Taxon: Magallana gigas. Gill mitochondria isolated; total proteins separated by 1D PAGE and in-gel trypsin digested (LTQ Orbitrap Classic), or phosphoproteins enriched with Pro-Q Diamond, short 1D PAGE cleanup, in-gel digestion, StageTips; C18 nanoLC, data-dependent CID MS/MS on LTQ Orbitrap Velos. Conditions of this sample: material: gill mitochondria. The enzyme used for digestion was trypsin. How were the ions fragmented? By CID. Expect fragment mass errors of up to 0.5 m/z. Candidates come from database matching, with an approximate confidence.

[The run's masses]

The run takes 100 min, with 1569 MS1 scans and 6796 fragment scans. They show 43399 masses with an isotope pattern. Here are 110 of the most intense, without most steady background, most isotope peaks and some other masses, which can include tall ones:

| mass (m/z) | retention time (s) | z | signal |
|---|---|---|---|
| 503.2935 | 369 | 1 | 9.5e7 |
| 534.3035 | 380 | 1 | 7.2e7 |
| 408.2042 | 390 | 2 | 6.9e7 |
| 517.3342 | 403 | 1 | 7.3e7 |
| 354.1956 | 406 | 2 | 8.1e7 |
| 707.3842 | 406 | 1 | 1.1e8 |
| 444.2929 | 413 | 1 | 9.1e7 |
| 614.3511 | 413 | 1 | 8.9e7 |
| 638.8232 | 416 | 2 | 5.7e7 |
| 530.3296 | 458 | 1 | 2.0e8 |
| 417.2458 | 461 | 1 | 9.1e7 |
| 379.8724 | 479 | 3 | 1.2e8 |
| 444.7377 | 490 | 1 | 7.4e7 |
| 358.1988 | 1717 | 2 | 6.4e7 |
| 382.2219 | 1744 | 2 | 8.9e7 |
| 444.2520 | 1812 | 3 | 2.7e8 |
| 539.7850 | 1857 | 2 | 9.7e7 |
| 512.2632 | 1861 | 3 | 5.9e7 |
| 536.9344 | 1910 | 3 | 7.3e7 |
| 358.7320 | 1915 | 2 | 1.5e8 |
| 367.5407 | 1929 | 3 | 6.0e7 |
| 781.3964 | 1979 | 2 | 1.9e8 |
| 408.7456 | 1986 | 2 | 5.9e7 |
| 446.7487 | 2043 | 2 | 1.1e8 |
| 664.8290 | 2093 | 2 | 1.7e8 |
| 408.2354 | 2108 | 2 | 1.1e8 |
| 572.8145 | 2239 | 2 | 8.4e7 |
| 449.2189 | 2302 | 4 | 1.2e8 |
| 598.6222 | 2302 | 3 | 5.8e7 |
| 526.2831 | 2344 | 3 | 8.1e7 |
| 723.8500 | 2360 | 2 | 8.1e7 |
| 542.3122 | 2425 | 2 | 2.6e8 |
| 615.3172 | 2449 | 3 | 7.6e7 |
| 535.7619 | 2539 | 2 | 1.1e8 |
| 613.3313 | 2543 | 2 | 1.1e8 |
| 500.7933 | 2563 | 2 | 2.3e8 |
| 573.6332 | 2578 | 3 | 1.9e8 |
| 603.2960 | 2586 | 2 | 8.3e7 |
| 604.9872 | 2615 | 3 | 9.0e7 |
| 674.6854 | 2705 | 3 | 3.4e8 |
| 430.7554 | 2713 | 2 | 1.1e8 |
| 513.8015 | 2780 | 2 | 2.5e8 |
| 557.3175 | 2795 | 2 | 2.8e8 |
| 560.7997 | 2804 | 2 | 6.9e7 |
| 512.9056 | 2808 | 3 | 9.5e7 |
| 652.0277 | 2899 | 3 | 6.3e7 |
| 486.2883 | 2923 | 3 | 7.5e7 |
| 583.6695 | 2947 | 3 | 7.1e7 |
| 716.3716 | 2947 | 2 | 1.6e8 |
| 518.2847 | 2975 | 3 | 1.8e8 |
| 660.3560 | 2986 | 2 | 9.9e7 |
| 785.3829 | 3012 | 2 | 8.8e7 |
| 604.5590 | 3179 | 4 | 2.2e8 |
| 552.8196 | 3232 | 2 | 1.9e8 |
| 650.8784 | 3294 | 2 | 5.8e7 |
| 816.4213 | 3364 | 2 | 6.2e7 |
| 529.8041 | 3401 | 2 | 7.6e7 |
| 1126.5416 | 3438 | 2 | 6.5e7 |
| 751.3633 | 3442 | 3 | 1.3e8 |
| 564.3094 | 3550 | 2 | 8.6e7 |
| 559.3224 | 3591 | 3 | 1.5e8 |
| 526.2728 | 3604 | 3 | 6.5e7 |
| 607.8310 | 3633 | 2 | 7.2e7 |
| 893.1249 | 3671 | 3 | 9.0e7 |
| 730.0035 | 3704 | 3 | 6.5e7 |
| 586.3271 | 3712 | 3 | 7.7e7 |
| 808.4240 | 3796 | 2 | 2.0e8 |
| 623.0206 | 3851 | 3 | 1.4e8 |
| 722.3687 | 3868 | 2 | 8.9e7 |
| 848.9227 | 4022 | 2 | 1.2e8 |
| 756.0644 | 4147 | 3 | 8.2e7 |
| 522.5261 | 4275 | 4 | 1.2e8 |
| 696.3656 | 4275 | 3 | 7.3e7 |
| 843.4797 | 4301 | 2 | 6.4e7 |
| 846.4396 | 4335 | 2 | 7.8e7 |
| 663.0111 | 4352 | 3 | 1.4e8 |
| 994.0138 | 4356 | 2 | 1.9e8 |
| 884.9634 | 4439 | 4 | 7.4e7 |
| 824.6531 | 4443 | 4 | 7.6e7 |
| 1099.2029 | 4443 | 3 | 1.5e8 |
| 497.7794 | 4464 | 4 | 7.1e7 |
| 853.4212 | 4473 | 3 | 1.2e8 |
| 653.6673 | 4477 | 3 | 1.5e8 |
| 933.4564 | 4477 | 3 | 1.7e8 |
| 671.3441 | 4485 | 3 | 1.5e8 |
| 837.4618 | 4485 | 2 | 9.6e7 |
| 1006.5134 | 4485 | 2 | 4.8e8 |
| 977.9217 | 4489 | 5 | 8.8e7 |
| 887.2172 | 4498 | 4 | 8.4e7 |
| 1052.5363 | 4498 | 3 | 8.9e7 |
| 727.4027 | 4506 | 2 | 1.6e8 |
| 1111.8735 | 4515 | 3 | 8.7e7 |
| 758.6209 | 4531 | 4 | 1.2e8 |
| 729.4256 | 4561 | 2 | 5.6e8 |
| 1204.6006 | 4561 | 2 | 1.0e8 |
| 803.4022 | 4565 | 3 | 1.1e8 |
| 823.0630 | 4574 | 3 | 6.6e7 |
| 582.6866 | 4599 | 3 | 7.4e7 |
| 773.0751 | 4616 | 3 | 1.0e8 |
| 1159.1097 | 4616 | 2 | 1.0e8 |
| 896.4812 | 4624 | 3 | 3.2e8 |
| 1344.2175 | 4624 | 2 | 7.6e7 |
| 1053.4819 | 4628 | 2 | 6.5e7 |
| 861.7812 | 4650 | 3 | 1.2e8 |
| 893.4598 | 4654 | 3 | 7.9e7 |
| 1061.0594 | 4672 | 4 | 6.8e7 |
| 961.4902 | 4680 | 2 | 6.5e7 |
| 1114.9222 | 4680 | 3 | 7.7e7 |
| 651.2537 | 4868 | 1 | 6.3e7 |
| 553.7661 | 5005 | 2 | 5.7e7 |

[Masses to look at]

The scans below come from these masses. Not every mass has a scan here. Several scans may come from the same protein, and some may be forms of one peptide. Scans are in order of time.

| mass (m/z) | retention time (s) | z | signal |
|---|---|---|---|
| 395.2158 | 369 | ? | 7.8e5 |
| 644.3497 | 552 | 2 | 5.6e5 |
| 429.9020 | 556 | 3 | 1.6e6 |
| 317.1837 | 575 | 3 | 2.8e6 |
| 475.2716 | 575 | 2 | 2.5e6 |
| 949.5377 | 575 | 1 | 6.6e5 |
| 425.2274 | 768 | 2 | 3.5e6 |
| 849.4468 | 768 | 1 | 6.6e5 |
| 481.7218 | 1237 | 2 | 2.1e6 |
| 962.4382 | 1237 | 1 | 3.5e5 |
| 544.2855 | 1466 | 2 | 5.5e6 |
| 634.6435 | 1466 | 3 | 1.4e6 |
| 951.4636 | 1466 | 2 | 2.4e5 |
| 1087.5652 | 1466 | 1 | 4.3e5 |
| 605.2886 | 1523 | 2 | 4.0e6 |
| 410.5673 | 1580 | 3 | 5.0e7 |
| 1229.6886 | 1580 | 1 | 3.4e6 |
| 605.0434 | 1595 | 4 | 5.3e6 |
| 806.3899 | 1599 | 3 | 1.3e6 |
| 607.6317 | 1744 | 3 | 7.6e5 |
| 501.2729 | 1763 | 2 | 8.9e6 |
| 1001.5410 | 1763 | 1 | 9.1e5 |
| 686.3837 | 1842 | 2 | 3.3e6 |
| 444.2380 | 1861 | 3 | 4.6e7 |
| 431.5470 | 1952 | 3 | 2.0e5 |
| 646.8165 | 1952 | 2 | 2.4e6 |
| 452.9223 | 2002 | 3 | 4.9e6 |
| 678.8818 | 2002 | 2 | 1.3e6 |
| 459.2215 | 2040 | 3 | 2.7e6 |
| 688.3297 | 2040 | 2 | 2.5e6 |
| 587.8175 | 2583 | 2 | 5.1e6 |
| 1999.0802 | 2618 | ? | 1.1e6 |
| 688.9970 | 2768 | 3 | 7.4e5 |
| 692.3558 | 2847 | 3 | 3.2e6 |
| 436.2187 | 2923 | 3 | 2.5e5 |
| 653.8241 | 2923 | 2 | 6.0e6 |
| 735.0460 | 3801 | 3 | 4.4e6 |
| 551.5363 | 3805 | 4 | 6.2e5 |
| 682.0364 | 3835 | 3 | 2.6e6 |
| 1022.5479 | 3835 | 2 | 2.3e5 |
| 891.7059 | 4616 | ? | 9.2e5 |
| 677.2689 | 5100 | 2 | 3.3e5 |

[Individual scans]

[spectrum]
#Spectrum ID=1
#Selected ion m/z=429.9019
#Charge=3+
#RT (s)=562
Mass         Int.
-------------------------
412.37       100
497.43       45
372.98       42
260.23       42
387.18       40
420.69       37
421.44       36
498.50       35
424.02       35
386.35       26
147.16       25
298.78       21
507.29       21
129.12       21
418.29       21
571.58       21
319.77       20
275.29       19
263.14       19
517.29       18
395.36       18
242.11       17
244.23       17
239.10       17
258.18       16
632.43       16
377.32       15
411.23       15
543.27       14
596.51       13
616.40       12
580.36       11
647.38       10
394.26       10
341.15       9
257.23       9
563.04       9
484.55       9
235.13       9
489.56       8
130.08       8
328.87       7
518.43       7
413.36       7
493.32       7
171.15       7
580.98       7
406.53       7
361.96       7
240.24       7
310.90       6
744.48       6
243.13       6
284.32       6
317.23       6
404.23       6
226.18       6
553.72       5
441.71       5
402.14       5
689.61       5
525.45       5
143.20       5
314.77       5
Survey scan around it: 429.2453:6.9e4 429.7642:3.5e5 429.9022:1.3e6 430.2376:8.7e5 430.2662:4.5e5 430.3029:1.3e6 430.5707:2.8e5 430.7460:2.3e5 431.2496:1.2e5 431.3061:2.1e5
Ions assigned:
* 372.98 = y6 2+
* 387.18 = a3 or y9 3+
* 424.02 = parent-H2O 3+
* 386.35 = b6 2+
* 147.16 = y1
* 507.29 = b8 2+
* 129.12 = y1-H2O
* 319.77 = b5-H2O 2+
* 275.29 = y2
* 517.29 = y4
* 632.43 = y5
* 377.32 = b6-H2O 2+
* 543.27 = b4
* 257.23 = y2-H2O
* 328.87 = b5 2+
* 518.43 = y4 isotope
* 404.23 = y3
Leading candidate: EREKLDIEQK
Confidence in the match: almost certain
Protein: MICOS complex subunit MIC60 (A0A8W8IMY3, Magallana gigas)

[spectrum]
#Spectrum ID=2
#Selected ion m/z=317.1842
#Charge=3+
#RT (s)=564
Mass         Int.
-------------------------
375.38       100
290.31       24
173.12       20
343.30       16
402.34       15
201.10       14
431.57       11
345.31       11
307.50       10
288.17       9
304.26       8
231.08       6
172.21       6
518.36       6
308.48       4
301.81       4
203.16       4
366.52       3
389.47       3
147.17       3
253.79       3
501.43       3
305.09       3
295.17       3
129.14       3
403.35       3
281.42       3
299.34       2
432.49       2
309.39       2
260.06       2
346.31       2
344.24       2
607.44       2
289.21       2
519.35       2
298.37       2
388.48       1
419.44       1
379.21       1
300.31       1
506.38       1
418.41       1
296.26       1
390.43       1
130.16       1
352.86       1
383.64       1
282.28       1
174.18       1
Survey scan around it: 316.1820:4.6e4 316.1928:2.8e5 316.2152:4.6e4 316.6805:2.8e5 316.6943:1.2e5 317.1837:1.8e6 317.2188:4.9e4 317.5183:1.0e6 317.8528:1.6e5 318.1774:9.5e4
Ions assigned:
* 375.38 = y6 2+
* 173.12 = a2
* 343.30 = y3
* 402.34 = b7 2+
* 201.10 = b2
* 431.57 = y7 2+
* 288.17 = a3
* 304.26 = b5 2+
* 172.21 = y3 2+
* 147.17 = y1
* 253.79 = y4 2+
* 129.14 = y1-H2O
Leading candidate: SLDKYPVK
Confidence in the match: highly likely
Protein: fumarate hydratase (A0A8W8K252, Magallana gigas)

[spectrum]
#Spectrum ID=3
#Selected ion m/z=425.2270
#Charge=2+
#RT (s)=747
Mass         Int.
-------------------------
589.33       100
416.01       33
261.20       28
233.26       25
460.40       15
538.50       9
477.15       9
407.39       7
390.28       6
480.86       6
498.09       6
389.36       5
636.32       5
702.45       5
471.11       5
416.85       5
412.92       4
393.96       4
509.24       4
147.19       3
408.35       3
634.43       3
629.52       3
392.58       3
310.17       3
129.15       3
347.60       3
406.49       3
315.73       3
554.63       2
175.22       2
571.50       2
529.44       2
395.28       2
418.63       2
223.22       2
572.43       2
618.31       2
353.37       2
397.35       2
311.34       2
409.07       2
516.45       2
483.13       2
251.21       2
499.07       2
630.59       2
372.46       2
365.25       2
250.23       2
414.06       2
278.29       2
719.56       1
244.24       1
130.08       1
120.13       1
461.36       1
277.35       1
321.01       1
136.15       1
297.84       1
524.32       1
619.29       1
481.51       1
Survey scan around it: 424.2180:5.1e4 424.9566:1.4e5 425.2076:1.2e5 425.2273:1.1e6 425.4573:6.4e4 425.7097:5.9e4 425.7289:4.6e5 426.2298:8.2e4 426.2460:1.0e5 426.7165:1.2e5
Ions assigned:
* 589.33 = y5
* 416.01 = parent-H2O 2+
* 261.20 = y2 or b2
* 233.26 = a2
* 460.40 = y4
* 390.28 = b3
* 389.36 = y3
* 702.45 = y6
* 147.19 = y1
* 129.15 = y1-H2O
Leading candidate: FLEAQNK
Confidence in the match: almost certain
Protein: Non-neuronal cytoplasmic intermediate filament protein (CGI_10010873, K1PBC0, Magallana gigas)

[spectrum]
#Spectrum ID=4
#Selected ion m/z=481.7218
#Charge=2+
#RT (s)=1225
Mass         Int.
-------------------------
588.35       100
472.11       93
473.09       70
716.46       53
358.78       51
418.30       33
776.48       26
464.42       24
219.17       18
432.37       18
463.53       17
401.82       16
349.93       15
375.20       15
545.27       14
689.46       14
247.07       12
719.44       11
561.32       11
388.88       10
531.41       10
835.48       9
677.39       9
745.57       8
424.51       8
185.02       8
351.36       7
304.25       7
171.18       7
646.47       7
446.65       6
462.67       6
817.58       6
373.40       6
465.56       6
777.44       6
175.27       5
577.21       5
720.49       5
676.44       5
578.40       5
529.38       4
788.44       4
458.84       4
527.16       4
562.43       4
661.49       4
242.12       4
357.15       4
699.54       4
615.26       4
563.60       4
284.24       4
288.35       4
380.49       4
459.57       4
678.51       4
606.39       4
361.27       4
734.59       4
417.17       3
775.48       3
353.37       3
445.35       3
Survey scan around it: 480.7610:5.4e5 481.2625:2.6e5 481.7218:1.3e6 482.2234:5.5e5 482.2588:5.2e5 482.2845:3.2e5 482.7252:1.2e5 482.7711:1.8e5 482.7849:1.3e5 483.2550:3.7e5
Ions assigned:
* 588.35 = y5
* 716.46 = y6
* 358.78 = y6 2+
* 418.30 = y3
* 219.17 = a2
* 432.37 = b4
* 349.93 = y6-H2O 2+
* 375.20 = b3
* 545.27 = b5
* 247.07 = b2
* 531.41 = y4
* 304.25 = y2
* 175.27 = y1
* 788.44 = b7
* 357.15 = b3-H2O
Leading candidate: DMQGLNER
Confidence in the match: almost certain
Protein: Non-neuronal cytoplasmic intermediate filament protein (CGI_10010873, K1PBC0, Magallana gigas)

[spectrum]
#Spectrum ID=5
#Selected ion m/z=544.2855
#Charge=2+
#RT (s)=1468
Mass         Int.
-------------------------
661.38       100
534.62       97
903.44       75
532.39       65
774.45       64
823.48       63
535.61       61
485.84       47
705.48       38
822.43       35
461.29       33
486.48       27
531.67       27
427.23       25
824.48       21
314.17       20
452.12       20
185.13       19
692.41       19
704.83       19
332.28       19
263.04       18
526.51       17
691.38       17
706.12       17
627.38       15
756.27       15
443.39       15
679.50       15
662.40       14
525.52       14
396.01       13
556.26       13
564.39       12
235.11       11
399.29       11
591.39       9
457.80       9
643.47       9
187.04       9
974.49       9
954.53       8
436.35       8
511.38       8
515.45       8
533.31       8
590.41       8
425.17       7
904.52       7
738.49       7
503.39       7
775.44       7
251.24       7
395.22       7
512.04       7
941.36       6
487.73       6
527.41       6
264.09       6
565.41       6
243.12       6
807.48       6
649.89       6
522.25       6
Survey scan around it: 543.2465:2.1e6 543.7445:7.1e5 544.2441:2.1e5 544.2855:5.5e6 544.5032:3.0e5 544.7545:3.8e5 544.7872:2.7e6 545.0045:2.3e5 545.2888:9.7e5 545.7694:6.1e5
Ions assigned:
* 661.38 = y6
* 903.44 = y8
* 532.39 = y5
* 774.45 = y7
* 461.29 = y4
* 427.23 = b4
* 314.17 = b3
* 185.13 = b2
* 332.28 = y3
* 627.38 = b6
* 662.40 = y6 isotope
* 556.26 = b5
* 399.29 = a4
* 974.49 = y9
* 533.31 = y5 isotope
* 904.52 = y8 isotope
* 738.49 = b7-H2O
* 775.44 = y7 isotope
* 941.36 = b9
* 487.73 = y9 2+
Leading candidate: LAELEAENAK
Confidence in the match: almost certain
Protein: Non-neuronal cytoplasmic intermediate filament protein (CGI_10010873, K1PBC0, Magallana gigas)

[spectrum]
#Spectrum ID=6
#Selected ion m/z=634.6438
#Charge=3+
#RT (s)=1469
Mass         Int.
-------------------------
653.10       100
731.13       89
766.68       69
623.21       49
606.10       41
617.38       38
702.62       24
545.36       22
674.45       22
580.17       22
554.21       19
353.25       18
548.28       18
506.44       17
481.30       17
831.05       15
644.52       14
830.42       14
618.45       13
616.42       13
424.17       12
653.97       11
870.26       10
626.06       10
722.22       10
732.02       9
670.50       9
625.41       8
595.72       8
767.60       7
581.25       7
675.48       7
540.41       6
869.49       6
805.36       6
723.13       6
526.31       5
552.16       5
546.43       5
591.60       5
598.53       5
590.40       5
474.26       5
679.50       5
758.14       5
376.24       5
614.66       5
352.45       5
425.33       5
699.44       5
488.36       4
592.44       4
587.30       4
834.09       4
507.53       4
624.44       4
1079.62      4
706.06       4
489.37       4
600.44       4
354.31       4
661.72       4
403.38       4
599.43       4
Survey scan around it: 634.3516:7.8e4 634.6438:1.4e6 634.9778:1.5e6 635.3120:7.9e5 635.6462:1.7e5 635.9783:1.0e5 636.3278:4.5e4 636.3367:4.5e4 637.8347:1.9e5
Ions assigned:
* 653.10 = y11 2+
* 731.13 = y13 2+
* 766.68 = y14 2+
* 702.62 = y12 2+
* 545.36 = y5
* 674.45 = y6
* 580.17 = b6-H2O
* 554.21 = y15 3+
* 353.25 = b3-H2O
* 481.30 = b5-H2O
* 830.42 = y15 2+
* 424.17 = b4-H2O
* 670.50 = b12-H2O 2+
* 595.72 = y10 2+
* 675.48 = y6 isotope
* 805.36 = y7
* 546.43 = y5 isotope
* 474.26 = y4
* 679.50 = b12 2+
* 425.33 = b4-H2O isotope
* 354.31 = b3-H2O isotope
Leading candidate: ELQAGVNRDNMEAQQAK
Confidence in the match: almost certain
Protein: Non-neuronal cytoplasmic intermediate filament protein (CGI_10010873, K1PBC0, Magallana gigas)

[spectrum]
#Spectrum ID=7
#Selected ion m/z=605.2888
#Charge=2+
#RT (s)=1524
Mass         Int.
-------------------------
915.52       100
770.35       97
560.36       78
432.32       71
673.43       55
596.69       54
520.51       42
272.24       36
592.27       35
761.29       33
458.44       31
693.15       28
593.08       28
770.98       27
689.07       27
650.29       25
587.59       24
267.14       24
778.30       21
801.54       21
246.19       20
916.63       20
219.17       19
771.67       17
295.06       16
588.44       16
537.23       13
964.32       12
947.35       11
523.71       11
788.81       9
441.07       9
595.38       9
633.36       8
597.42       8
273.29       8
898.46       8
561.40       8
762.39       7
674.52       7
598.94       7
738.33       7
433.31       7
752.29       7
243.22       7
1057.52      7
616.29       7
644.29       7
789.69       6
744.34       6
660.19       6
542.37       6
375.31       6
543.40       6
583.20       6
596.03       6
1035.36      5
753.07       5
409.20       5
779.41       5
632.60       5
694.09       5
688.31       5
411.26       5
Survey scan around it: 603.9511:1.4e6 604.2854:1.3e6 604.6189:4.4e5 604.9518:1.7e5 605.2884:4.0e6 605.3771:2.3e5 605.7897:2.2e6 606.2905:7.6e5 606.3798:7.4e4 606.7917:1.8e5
Ions assigned:
* 915.52 = y8
* 560.36 = y5
* 432.32 = y4
* 673.43 = y6
* 596.69 = parent-H2O 2+
* 458.44 = y8 2+
* 650.29 = b5
* 267.14 = a2
* 778.30 = b6
* 801.54 = y7
* 246.19 = y2
* 916.63 = y8 isotope
* 295.06 = b2
* 537.23 = b4
* 947.35 = b8-NH3
* 523.71 = y9 2+
* 633.36 = b5-NH3
* 898.46 = y8-NH3
* 561.40 = y5 isotope
* 674.52 = y6 isotope
* 433.31 = y4 isotope
* 542.37 = y5-H2O
* 375.31 = y3
* 409.20 = b3
* 779.41 = b6 isotope
Leading candidate: YMNQLQGEAR
Confidence in the match: almost certain
Protein: MICOS complex subunit MIC60 (A0A8W8IMY3, Magallana gigas)

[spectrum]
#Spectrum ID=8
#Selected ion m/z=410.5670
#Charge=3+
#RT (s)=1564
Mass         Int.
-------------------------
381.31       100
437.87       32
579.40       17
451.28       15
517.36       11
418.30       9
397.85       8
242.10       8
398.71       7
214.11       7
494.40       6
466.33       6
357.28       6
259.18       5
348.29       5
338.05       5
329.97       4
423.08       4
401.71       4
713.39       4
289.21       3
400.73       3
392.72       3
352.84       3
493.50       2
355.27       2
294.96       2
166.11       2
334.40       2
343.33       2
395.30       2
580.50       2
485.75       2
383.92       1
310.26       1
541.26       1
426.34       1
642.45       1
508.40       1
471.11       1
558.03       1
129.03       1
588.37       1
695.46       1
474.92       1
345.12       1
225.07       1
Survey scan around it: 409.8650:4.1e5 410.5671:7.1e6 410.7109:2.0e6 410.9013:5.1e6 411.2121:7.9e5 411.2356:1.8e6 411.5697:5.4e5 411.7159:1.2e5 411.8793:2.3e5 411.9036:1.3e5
Ions assigned:
* 517.36 = y4
* 418.30 = y3
* 397.85 = b8-H2O 2+
* 242.10 = b2
* 466.33 = y8 2+
* 357.28 = b7 2+
* 259.18 = y4 2+
* 713.39 = b7
* 289.21 = y2
* 294.96 = y5 2+
Leading candidate: LKGIETAVENR
Confidence in the match: almost certain
Protein: MICOS complex subunit MIC60 (A0A8W8IMY3, Magallana gigas)

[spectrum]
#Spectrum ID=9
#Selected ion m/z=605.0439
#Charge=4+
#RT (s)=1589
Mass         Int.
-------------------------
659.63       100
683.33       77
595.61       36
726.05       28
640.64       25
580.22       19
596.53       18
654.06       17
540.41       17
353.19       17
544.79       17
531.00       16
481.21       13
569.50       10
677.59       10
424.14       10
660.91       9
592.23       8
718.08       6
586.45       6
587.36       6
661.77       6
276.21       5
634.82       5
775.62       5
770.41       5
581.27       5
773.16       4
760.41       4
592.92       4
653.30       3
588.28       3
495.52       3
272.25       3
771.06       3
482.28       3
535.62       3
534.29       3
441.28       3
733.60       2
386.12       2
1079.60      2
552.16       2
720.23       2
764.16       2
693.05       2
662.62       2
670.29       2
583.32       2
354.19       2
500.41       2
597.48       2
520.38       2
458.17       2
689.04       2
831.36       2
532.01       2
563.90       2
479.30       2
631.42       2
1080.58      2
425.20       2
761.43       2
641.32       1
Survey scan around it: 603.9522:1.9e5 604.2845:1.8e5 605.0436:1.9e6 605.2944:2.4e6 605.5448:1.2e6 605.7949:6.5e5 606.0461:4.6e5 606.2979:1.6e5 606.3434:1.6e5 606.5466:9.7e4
Ions assigned:
* 659.63 = y17 3+
* 683.33 = y18 3+
* 595.61 = y10 2+
* 726.05 = y19 3+
* 640.64 = y16 3+
* 580.22 = b6-H2O
* 540.41 = b10-H2O 2+
* 353.19 = b3-H2O
* 531.00 = y9 2+
* 481.21 = b5-H2O
* 569.50 = y14 3+
* 424.14 = b4-H2O
* 660.91 = y11 2+
* 718.08 = y12 2+
* 276.21 = y2
* 775.62 = y13 2+
* 534.29 = y4
* 425.20 = b4-H2O isotope
Leading candidate: ELQAGVNRDNMEAQQAKEETR
Confidence in the match: almost certain
Protein: Non-neuronal cytoplasmic intermediate filament protein (CGI_10010873, K1PBC0, Magallana gigas)

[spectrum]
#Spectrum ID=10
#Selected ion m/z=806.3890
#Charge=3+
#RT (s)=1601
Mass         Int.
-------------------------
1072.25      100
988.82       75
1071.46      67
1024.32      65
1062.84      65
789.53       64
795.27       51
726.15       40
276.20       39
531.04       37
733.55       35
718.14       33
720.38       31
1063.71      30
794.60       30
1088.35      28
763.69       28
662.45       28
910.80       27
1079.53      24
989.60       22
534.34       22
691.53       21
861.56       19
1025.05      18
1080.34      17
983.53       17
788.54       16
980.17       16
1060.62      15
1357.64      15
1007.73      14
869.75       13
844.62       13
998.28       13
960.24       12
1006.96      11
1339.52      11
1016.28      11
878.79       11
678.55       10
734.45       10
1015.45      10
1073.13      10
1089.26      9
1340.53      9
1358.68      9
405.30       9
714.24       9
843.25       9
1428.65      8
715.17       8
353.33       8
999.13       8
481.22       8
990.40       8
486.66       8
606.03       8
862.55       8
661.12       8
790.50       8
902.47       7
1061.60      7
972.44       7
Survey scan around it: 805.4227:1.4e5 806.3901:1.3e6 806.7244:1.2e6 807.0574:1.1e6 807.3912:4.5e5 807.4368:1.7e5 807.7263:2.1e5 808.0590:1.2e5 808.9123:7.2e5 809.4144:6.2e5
The same neutral mass as scan 9, in a different charge state and at about the same time. The peaks in common include scan 9's y2, y4, y9 2+, y11 2+, y12 2+ and y19 3+.
Ions assigned:
* 988.82 = y17 2+
* 1071.46 = b19 2+
* 1024.32 = y18 2+
* 1062.84 = b19-H2O 2+
* 726.15 = y19 3+
* 276.20 = y2
* 531.04 = y9 2+
* 733.55 = y6
* 718.14 = y12 2+
* 1088.35 = y19 2+
* 763.69 = y20 3+
* 662.45 = y5
* 910.80 = y15 2+
* 989.60 = y8
* 534.34 = y4
* 861.56 = y7
* 983.53 = b9
* 1060.62 = y9
* 1357.64 = b12
* 844.62 = y14-H2O 2+ or y7-NH3
* 998.28 = b18-H2O 2+
* 960.24 = y16 2+
* 1006.96 = b18 2+
* 878.79 = b16 2+
* 734.45 = y6 isotope
* 1358.68 = b12 isotope
* 405.30 = y3
* 843.25 = b15 2+
* 1428.65 = b13
* 353.33 = b3-H2O
* 481.22 = b5-H2O
* 606.03 = b11-H2O 2+
* 862.55 = y7 isotope
* 661.12 = y11 2+
* 1061.60 = y9 isotope
* 972.44 = y8-NH3
Leading candidate: ELQAGVNRDNMEAQQAKEETR
Confidence in the match: almost certain
Protein: Non-neuronal cytoplasmic intermediate filament protein (CGI_10010873, K1PBC0, Magallana gigas)

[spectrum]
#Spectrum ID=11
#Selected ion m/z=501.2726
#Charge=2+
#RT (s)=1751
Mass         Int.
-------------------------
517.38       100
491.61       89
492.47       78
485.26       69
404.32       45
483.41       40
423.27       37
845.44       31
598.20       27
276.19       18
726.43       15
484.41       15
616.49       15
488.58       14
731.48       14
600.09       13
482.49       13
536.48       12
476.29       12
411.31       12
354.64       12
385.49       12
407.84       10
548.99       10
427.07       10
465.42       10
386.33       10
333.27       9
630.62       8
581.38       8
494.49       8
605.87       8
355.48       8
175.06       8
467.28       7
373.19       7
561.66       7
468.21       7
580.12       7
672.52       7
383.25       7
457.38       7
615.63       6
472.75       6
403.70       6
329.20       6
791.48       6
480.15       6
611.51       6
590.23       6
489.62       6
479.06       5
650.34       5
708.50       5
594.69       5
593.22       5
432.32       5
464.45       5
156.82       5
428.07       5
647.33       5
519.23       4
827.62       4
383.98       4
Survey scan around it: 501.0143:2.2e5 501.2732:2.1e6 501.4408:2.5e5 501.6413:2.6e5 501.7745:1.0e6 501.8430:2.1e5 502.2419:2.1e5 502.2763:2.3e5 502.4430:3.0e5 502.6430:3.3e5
Ions assigned:
* 517.38 = y4
* 485.26 = b5
* 404.32 = y3
* 423.27 = y7 2+
* 845.44 = y7
* 276.19 = y2
* 726.43 = b7
* 616.49 = y5
* 731.48 = y6
* 581.38 = b6-NH3
* 175.06 = y1
* 467.28 = b5-H2O
* 708.50 = b7-H2O
Leading candidate: GVNDVIQTR
Confidence in the match: almost certain
Protein: Non-neuronal cytoplasmic intermediate filament protein (CGI_10010873, K1PBC0, Magallana gigas)

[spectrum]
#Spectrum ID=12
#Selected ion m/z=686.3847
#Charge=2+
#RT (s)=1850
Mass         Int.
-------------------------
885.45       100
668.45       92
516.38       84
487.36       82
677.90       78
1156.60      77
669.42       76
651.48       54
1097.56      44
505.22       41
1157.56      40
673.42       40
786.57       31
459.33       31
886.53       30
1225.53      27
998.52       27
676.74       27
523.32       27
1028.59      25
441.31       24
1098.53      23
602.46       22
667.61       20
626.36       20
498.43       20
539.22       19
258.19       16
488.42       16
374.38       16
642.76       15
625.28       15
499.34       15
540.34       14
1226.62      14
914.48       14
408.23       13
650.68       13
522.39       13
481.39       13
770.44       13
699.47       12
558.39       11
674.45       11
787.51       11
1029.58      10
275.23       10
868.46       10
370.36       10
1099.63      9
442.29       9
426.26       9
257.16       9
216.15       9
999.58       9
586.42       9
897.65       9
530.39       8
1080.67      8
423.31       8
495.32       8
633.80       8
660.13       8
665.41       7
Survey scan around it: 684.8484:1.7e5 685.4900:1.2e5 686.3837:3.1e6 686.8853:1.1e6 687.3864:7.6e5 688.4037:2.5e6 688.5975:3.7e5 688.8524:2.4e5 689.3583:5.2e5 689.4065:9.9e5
Ions assigned:
* 885.45 = b9
* 487.36 = y4
* 1156.60 = y11
* 1097.56 = b11
* 1157.56 = y11 isotope
* 673.42 = y6
* 786.57 = y7
* 886.53 = b9 isotope
* 1225.53 = b12
* 998.52 = b10
* 1028.59 = y9
* 441.31 = b5-NH3
* 1098.53 = b11 isotope
* 602.46 = y5
* 258.19 = y2-NH3
* 488.42 = y4 isotope
* 374.38 = y3
* 1226.62 = b12 isotope
* 914.48 = y8
* 770.44 = b8
* 699.47 = b7
* 674.45 = y6 isotope
* 787.51 = y7 isotope
* 1029.58 = y9 isotope
* 275.23 = y2
* 868.46 = b9-NH3
* 1099.63 = y10
* 442.29 = b5-NH3 isotope
* 257.16 = y2-H2O
* 216.15 = b2
* 999.58 = b10 isotope
* 586.42 = b6
* 1080.67 = b11-NH3
* 633.80 = y12-H2O 2+
Leading candidate: SKGANQLADIVQK
Confidence in the match: almost certain
Protein: Non-neuronal cytoplasmic intermediate filament protein (CGI_10010873, K1PBC0, Magallana gigas)

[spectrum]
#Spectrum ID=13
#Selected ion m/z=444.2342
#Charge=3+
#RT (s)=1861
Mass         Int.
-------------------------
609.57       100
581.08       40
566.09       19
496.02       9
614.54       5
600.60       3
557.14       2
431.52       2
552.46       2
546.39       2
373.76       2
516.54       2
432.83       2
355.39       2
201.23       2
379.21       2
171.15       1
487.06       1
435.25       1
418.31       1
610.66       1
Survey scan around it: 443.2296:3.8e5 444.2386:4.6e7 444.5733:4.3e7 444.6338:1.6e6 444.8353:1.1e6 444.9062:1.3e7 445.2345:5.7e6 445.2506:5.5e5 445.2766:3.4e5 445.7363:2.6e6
Ions assigned:
* 609.57 = y11 2+
* 581.08 = y10 2+
* 496.02 = y8 2+
* 552.46 = y9 2+
Leading candidate: IGGLEDEVSKQR
Confidence in the match: highly likely
Protein: Non-neuronal cytoplasmic intermediate filament protein (CGI_10010873, K1PBC0, Magallana gigas)

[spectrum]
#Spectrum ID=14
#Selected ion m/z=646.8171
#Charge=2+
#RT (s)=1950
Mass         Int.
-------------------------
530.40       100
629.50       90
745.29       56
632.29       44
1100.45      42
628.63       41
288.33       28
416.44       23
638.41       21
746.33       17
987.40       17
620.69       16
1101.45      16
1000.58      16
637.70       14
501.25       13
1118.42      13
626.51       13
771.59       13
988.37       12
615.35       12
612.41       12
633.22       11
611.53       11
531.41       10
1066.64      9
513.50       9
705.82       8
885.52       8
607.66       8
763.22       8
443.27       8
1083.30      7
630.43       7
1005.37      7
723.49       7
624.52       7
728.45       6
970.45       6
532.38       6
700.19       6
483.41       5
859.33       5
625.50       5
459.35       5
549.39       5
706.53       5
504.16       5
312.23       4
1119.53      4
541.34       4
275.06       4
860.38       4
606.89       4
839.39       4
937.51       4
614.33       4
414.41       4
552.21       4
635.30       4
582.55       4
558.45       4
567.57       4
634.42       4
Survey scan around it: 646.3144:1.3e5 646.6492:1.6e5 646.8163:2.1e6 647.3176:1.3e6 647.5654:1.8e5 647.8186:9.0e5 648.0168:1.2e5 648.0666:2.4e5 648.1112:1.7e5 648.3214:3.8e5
Ions assigned:
* 530.40 = y4
* 632.29 = b5-H2O
* 288.33 = y2
* 416.44 = y3
* 1000.58 = y8
* 626.51 = y5-NH3
* 771.59 = y6
* 633.22 = b5-H2O isotope
* 531.41 = y4 isotope
* 885.52 = y7
* 582.55 = y9 2+
Leading candidate: EYDNQINQIR
Confidence in the match: almost certain
Protein: Non-neuronal cytoplasmic intermediate filament protein (CGI_10010873, K1PBC0, Magallana gigas)

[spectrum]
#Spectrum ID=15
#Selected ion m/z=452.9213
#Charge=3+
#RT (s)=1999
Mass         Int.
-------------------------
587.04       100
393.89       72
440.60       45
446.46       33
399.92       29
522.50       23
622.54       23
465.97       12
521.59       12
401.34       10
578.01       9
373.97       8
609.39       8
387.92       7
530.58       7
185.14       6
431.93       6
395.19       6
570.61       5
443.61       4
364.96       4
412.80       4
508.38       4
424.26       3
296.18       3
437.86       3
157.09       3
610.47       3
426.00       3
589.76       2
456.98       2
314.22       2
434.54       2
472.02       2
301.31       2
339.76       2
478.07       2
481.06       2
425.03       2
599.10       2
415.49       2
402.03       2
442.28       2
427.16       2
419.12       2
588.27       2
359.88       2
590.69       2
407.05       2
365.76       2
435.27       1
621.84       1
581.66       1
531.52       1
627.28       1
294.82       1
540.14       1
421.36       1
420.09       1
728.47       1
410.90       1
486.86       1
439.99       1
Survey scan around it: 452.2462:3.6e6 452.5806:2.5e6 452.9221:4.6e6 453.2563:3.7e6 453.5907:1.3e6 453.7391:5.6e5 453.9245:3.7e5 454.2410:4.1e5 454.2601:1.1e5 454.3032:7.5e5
Ions assigned:
* 587.04 = y10 2+
* 522.50 = y9 2+
* 622.54 = y11 2+
* 465.97 = y8 2+
* 401.34 = y7 2+
* 578.01 = y10-H2O 2+
* 185.14 = b2
* 296.18 = b3-H2O
Leading candidate: LAELEAENAKLR
Confidence in the match: almost certain
Protein: Non-neuronal cytoplasmic intermediate filament protein (CGI_10010873, K1PBC0, Magallana gigas)

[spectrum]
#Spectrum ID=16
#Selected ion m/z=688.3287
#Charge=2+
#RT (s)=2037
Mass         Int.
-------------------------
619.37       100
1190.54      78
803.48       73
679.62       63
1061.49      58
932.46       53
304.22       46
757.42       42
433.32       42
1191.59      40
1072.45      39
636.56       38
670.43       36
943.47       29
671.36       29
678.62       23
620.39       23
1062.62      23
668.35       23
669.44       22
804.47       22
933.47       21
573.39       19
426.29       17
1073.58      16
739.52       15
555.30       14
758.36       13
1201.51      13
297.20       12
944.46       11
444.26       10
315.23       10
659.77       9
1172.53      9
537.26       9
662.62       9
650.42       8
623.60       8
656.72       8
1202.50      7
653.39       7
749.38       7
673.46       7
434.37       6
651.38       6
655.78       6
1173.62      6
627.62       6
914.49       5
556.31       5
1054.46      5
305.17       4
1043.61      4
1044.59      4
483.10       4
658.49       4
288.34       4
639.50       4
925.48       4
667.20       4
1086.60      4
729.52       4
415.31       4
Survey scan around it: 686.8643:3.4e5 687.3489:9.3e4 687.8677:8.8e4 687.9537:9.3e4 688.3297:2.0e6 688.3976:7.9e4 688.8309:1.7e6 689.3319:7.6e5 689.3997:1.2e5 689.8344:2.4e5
Ions assigned:
* 619.37 = y4
* 1190.54 = y9
* 803.48 = y6
* 679.62 = parent-H2O 2+
* 1061.49 = y8
* 932.46 = y7
* 304.22 = y2
* 757.42 = b7
* 433.32 = y3
* 1191.59 = y9 isotope
* 1072.45 = b9
* 943.47 = b8
* 620.39 = y4 isotope
* 1062.62 = y8 isotope
* 668.35 = b6-H2O
* 804.47 = y6 isotope
* 933.47 = y7 isotope
* 573.39 = b5
* 426.29 = b4-H2O
* 1073.58 = b9 isotope
* 555.30 = b5-H2O
* 758.36 = b7 isotope
* 1201.51 = b10
* 297.20 = b3-H2O
* 944.46 = b8 isotope
* 444.26 = b4
* 315.23 = b3
* 659.77 = y10 2+
* 1172.53 = y9-H2O
* 1202.50 = b10 isotope
* 434.37 = y3 isotope
* 914.49 = y7-H2O
* 1054.46 = b9-H2O
* 1043.61 = y8-H2O
* 925.48 = b8-H2O
* 415.31 = y3-H2O
Leading candidate: GKEEELAWEER
Confidence in the match: almost certain
Protein: MICOS complex subunit MIC60 (A0A8W8IMY3, Magallana gigas)

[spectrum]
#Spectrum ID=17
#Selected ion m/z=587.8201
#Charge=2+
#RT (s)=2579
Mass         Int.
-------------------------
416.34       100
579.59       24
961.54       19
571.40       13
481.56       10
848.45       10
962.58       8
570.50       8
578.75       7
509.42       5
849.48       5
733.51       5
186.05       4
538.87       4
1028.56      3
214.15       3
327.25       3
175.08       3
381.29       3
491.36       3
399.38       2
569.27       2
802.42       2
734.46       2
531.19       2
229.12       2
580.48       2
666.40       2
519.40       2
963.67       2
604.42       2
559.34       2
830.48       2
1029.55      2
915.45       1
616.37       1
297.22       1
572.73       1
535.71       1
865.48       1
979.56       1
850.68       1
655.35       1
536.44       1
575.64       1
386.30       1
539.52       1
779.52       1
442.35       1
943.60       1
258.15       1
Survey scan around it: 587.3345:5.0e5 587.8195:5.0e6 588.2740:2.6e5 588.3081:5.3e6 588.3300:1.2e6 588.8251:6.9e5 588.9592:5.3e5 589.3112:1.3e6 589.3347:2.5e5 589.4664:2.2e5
Ions assigned:
* 961.54 = y8
* 571.40 = b5
* 481.56 = y8 2+
* 848.45 = y7
* 962.58 = y8 isotope
* 578.75 = parent-H2O 2+
* 849.48 = y7 isotope
* 733.51 = y6
* 186.05 = a2
* 1028.56 = b9
* 214.15 = b2
* 327.25 = b3
* 491.36 = y4
* 734.46 = y6 isotope
* 1029.55 = b9 isotope
Leading candidate: NVIDELSKEK
Confidence in the match: almost certain
Protein: Non-neuronal cytoplasmic intermediate filament protein (CGI_10010873, K1PBC0, Magallana gigas)

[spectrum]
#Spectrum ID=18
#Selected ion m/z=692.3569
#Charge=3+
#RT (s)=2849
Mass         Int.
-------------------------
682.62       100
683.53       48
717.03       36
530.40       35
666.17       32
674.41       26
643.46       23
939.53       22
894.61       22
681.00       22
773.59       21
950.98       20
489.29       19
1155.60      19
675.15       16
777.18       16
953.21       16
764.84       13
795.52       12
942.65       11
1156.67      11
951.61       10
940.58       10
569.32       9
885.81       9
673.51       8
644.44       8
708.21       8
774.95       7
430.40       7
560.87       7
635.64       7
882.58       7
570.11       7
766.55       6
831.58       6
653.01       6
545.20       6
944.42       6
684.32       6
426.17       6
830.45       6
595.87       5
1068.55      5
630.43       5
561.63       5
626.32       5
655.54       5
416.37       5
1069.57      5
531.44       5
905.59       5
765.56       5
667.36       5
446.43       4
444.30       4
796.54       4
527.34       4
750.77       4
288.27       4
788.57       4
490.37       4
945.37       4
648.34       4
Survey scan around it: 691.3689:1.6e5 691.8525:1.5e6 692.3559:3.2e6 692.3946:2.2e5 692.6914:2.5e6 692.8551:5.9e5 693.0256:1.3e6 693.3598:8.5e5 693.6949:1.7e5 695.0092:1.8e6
Against scan 14, this peptide measures about 782.43 Da heavier. The peaks in common include that scan's y2, y3 and y4.
Ions assigned:
* 717.03 = b12 2+
* 530.40 = y4
* 643.46 = y5
* 894.61 = b15 2+ or b8-H2O
* 773.59 = b13 2+
* 950.98 = b16 2+
* 953.21 = y15 2+
* 885.81 = y7 or b15-H2O 2+
* 644.44 = y5 isotope
* 774.95 = y12 2+
* 831.58 = y13 2+
* 653.01 = b11 2+
* 830.45 = b14 2+
* 595.87 = b10 2+
* 655.54 = b6
* 416.37 = y3
* 531.44 = y4 isotope
* 527.34 = b5
* 288.27 = y2
Leading candidate: AVNELQKEYDNQINQIR
Confidence in the match: almost certain
Protein: Non-neuronal cytoplasmic intermediate filament protein (CGI_10010873, K1PBC0, Magallana gigas)

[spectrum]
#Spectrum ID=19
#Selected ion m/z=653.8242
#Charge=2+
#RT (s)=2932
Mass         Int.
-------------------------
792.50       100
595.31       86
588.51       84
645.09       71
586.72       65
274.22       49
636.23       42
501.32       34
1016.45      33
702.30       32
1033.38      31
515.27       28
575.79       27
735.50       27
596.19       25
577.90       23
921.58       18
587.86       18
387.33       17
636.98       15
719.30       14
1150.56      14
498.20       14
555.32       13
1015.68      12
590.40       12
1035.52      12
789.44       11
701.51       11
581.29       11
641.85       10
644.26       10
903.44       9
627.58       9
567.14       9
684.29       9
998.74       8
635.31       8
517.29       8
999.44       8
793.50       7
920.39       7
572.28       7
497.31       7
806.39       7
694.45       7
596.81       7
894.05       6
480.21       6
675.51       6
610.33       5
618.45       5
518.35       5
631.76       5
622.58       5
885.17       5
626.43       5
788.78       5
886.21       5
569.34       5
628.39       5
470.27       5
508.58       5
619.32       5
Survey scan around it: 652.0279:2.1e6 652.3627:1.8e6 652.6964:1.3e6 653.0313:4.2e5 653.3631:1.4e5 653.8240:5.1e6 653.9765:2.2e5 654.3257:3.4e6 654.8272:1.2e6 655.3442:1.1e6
Ions assigned:
* 792.50 = y7
* 595.31 = b11 2+
* 588.51 = y5
* 645.09 = parent-H2O 2+
* 274.22 = y2
* 501.32 = y4
* 1016.45 = b10-NH3
* 702.30 = b7-NH3
* 1033.38 = b10
* 515.27 = b5
* 575.79 = y10 2+
* 735.50 = y6
* 921.58 = y8
* 387.33 = y3
* 719.30 = b7
* 1150.56 = y10
* 498.20 = b5-NH3
* 555.32 = b6-NH3
* 1035.52 = y9
* 789.44 = b8-NH3
* 903.44 = b9-NH3
* 793.50 = y7 isotope
* 920.39 = b9
* 572.28 = b6
* 497.31 = b5-H2O
* 806.39 = b8
Leading candidate: GVDNEGFSNIRV
Confidence in the match: almost certain
Protein: Transporter (A0A8W8I2D8, Magallana gigas)

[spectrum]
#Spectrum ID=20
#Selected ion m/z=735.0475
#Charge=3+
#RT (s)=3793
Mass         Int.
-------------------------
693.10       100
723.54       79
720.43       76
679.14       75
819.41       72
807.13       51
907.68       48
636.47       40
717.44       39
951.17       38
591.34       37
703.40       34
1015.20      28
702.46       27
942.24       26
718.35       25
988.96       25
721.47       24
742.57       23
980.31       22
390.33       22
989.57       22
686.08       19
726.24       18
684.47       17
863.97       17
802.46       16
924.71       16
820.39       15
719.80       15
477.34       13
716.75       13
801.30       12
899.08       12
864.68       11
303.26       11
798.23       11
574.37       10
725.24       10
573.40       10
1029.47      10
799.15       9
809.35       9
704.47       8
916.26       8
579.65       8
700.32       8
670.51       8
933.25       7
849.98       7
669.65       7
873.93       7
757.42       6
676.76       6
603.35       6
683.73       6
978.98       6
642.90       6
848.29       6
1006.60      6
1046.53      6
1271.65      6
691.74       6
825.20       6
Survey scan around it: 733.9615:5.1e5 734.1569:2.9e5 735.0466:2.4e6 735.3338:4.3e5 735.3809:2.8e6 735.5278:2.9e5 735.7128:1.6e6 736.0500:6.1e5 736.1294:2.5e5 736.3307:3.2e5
Ions assigned:
* 693.10 = b12 2+
* 720.43 = y7
* 679.14 = y13-H2O 2+
* 819.41 = y8
* 807.13 = b14 2+
* 907.68 = b16 2+
* 636.47 = b11 2+
* 951.17 = b17 2+
* 591.34 = y6
* 703.40 = y7-NH3
* 1015.20 = b19 2+
* 702.46 = y7-H2O
* 942.24 = b17-H2O 2+
* 988.96 = y18 2+
* 721.47 = y7 isotope
* 742.57 = b13 2+
* 390.33 = y4
* 863.97 = b15 2+
* 802.46 = y8-NH3
* 924.71 = y17 2+
* 820.39 = y8 isotope
* 477.34 = y5
* 303.26 = y3
* 798.23 = b14-H2O 2+
* 574.37 = y6-NH3
* 573.40 = y6-H2O
* 1029.47 = b9
* 809.35 = y15 2+
* 704.47 = y7-NH3 isotope
* 873.93 = y16 2+
* 1046.53 = y10
* 1271.65 = b11
Leading candidate: LLETEENSLKNIVENSSGAR
Confidence in the match: almost certain
Protein: Non-neuronal cytoplasmic intermediate filament protein (CGI_10010873, K1PBC0, Magallana gigas)

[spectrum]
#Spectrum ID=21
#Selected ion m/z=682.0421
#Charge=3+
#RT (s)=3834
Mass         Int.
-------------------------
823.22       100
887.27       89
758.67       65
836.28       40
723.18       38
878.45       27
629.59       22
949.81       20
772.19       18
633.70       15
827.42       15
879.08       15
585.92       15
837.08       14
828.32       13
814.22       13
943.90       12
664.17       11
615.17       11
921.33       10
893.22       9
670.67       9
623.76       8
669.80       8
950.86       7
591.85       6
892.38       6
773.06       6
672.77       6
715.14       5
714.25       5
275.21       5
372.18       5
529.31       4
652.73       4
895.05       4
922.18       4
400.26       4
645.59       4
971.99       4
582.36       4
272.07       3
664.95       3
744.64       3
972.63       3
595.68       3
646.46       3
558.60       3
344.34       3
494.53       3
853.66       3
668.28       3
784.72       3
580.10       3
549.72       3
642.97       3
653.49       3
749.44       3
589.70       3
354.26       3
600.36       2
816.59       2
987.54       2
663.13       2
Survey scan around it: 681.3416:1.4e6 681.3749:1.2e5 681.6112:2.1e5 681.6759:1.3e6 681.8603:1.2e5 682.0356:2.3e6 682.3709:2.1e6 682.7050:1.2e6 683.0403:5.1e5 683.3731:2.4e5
Ions assigned:
* 823.22 = y15 2+
* 887.27 = y16 2+
* 758.67 = y14 2+
* 836.28 = b16 2+
* 723.18 = y13 2+
* 878.45 = y16-NH3 2+ or y16-H2O 2+
* 629.59 = y17 3+
* 949.81 = b18 2+
* 943.90 = y17 2+
* 615.17 = y11 2+
* 275.21 = y2
* 400.26 = b4
* 971.99 = y18 2+
* 582.36 = b6-H2O
* 272.07 = b3
* 744.64 = y7
* 494.53 = y9 2+
* 600.36 = b6
* 987.54 = y9
Leading candidate: TGLQEASEIQNEVISAVKK
Confidence in the match: highly likely
Protein: MICOS complex subunit MIC60 (A0A8W8IMY3, Magallana gigas)

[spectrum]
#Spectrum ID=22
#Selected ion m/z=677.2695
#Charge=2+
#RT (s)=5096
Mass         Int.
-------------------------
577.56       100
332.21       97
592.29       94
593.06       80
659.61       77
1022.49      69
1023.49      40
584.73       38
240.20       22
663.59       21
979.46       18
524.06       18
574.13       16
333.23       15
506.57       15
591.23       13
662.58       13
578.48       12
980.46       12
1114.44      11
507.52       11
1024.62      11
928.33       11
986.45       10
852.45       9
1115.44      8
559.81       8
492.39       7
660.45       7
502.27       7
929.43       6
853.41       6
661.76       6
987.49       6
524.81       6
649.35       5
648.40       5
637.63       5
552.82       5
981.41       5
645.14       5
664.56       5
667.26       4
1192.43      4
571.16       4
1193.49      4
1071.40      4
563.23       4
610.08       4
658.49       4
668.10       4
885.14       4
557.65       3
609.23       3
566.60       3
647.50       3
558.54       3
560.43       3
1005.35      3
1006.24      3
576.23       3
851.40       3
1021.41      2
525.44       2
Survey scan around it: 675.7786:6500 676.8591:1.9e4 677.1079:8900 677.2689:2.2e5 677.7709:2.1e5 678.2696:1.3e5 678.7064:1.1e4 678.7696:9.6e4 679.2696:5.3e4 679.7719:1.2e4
Ions assigned: no assignments
Leading candidate: unknown

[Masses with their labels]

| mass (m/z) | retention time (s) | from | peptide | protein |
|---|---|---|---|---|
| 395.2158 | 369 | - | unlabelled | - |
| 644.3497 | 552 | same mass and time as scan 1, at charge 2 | EREKLDIEQK | MICOS complex subunit MIC60 (A0A8W8IMY3) |
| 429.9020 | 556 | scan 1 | EREKLDIEQK | MICOS complex subunit MIC60 (A0A8W8IMY3) |
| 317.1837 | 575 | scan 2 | SLDKYPVK | fumarate hydratase (A0A8W8K252) |
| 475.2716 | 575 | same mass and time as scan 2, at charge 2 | SLDKYPVK | fumarate hydratase (A0A8W8K252) |
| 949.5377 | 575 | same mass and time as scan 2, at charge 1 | SLDKYPVK | fumarate hydratase (A0A8W8K252) |
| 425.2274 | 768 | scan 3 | FLEAQNK | Non-neuronal cytoplasmic intermediate filament protein (K1PBC0) |
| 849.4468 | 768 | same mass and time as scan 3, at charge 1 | FLEAQNK | Non-neuronal cytoplasmic intermediate filament protein (K1PBC0) |
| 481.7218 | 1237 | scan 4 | DMQGLNER | Non-neuronal cytoplasmic intermediate filament protein (K1PBC0) |
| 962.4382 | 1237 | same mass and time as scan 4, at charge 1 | DMQGLNER | Non-neuronal cytoplasmic intermediate filament protein (K1PBC0) |
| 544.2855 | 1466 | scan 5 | LAELEAENAK | Non-neuronal cytoplasmic intermediate filament protein (K1PBC0) |
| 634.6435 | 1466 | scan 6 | ELQAGVNRDNMEAQQAK | Non-neuronal cytoplasmic intermediate filament protein (K1PBC0) |
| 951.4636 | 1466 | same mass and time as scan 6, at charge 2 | ELQAGVNRDNMEAQQAK | Non-neuronal cytoplasmic intermediate filament protein (K1PBC0) |
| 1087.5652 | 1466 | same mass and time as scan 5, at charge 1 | LAELEAENAK | Non-neuronal cytoplasmic intermediate filament protein (K1PBC0) |
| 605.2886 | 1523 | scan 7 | YMNQLQGEAR | MICOS complex subunit MIC60 (A0A8W8IMY3) |
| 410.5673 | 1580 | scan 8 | LKGIETAVENR | MICOS complex subunit MIC60 (A0A8W8IMY3) |
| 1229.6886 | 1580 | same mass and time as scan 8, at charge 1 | LKGIETAVENR | MICOS complex subunit MIC60 (A0A8W8IMY3) |
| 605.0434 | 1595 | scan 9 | ELQAGVNRDNMEAQQAKEETR | Non-neuronal cytoplasmic intermediate filament protein (K1PBC0) |
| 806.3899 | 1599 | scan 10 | ELQAGVNRDNMEAQQAKEETR | Non-neuronal cytoplasmic intermediate filament protein (K1PBC0) |
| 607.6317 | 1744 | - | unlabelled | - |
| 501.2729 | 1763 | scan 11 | GVNDVIQTR | Non-neuronal cytoplasmic intermediate filament protein (K1PBC0) |
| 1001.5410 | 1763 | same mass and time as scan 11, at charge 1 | GVNDVIQTR | Non-neuronal cytoplasmic intermediate filament protein (K1PBC0) |
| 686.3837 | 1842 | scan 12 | SKGANQLADIVQK | Non-neuronal cytoplasmic intermediate filament protein (K1PBC0) |
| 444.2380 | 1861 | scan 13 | IGGLEDEVSKQR | Non-neuronal cytoplasmic intermediate filament protein (K1PBC0) |
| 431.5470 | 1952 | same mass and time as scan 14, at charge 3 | EYDNQINQIR | Non-neuronal cytoplasmic intermediate filament protein (K1PBC0) |
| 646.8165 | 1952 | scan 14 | EYDNQINQIR | Non-neuronal cytoplasmic intermediate filament protein (K1PBC0) |
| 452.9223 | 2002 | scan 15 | LAELEAENAKLR | Non-neuronal cytoplasmic intermediate filament protein (K1PBC0) |
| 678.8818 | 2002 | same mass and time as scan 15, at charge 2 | LAELEAENAKLR | Non-neuronal cytoplasmic intermediate filament protein (K1PBC0) |
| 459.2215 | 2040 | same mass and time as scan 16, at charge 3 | GKEEELAWEER | MICOS complex subunit MIC60 (A0A8W8IMY3) |
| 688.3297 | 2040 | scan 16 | GKEEELAWEER | MICOS complex subunit MIC60 (A0A8W8IMY3) |
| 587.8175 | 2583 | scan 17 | NVIDELSKEK | Non-neuronal cytoplasmic intermediate filament protein (K1PBC0) |
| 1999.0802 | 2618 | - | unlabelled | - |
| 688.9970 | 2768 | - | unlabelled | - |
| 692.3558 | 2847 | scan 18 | AVNELQKEYDNQINQIR | Non-neuronal cytoplasmic intermediate filament protein (K1PBC0) |
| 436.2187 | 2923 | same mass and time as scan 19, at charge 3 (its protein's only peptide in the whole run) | GVDNEGFSNIRV | Transporter (A0A8W8I2D8) (rests on one peptide) |
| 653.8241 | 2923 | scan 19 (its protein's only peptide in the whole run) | GVDNEGFSNIRV | Transporter (A0A8W8I2D8) (rests on one peptide) |
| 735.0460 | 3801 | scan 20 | LLETEENSLKNIVENSSGAR | Non-neuronal cytoplasmic intermediate filament protein (K1PBC0) |
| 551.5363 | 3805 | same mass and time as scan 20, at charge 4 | LLETEENSLKNIVENSSGAR | Non-neuronal cytoplasmic intermediate filament protein (K1PBC0) |
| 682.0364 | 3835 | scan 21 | TGLQEASEIQNEVISAVKK | MICOS complex subunit MIC60 (A0A8W8IMY3) |
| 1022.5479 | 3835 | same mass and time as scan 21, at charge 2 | TGLQEASEIQNEVISAVKK | MICOS complex subunit MIC60 (A0A8W8IMY3) |
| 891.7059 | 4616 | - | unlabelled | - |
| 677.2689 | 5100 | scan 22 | unlabelled | - |

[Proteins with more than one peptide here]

- Scans 1, 7, 8, 16 and 21: 5 peptides of MICOS complex subunit MIC60 (A0A8W8IMY3, Magallana gigas). These scans cover residues 146-155, 183-201, 476-486, 513-523 and 646-655 of its 691 residues.
- Scans 3, 4, 5, 6, 9, 10, 11, 12, 13, 14, 15, 17, 18 and 20: 13 peptides of Non-neuronal cytoplasmic intermediate filament protein (CGI_10010873, K1PBC0, Magallana gigas). These scans cover residues 62-70, 76-83, 93-99, 132-141, 197-208, 283-299, 312-332, 345-356 and 418-450 of its 618 residues.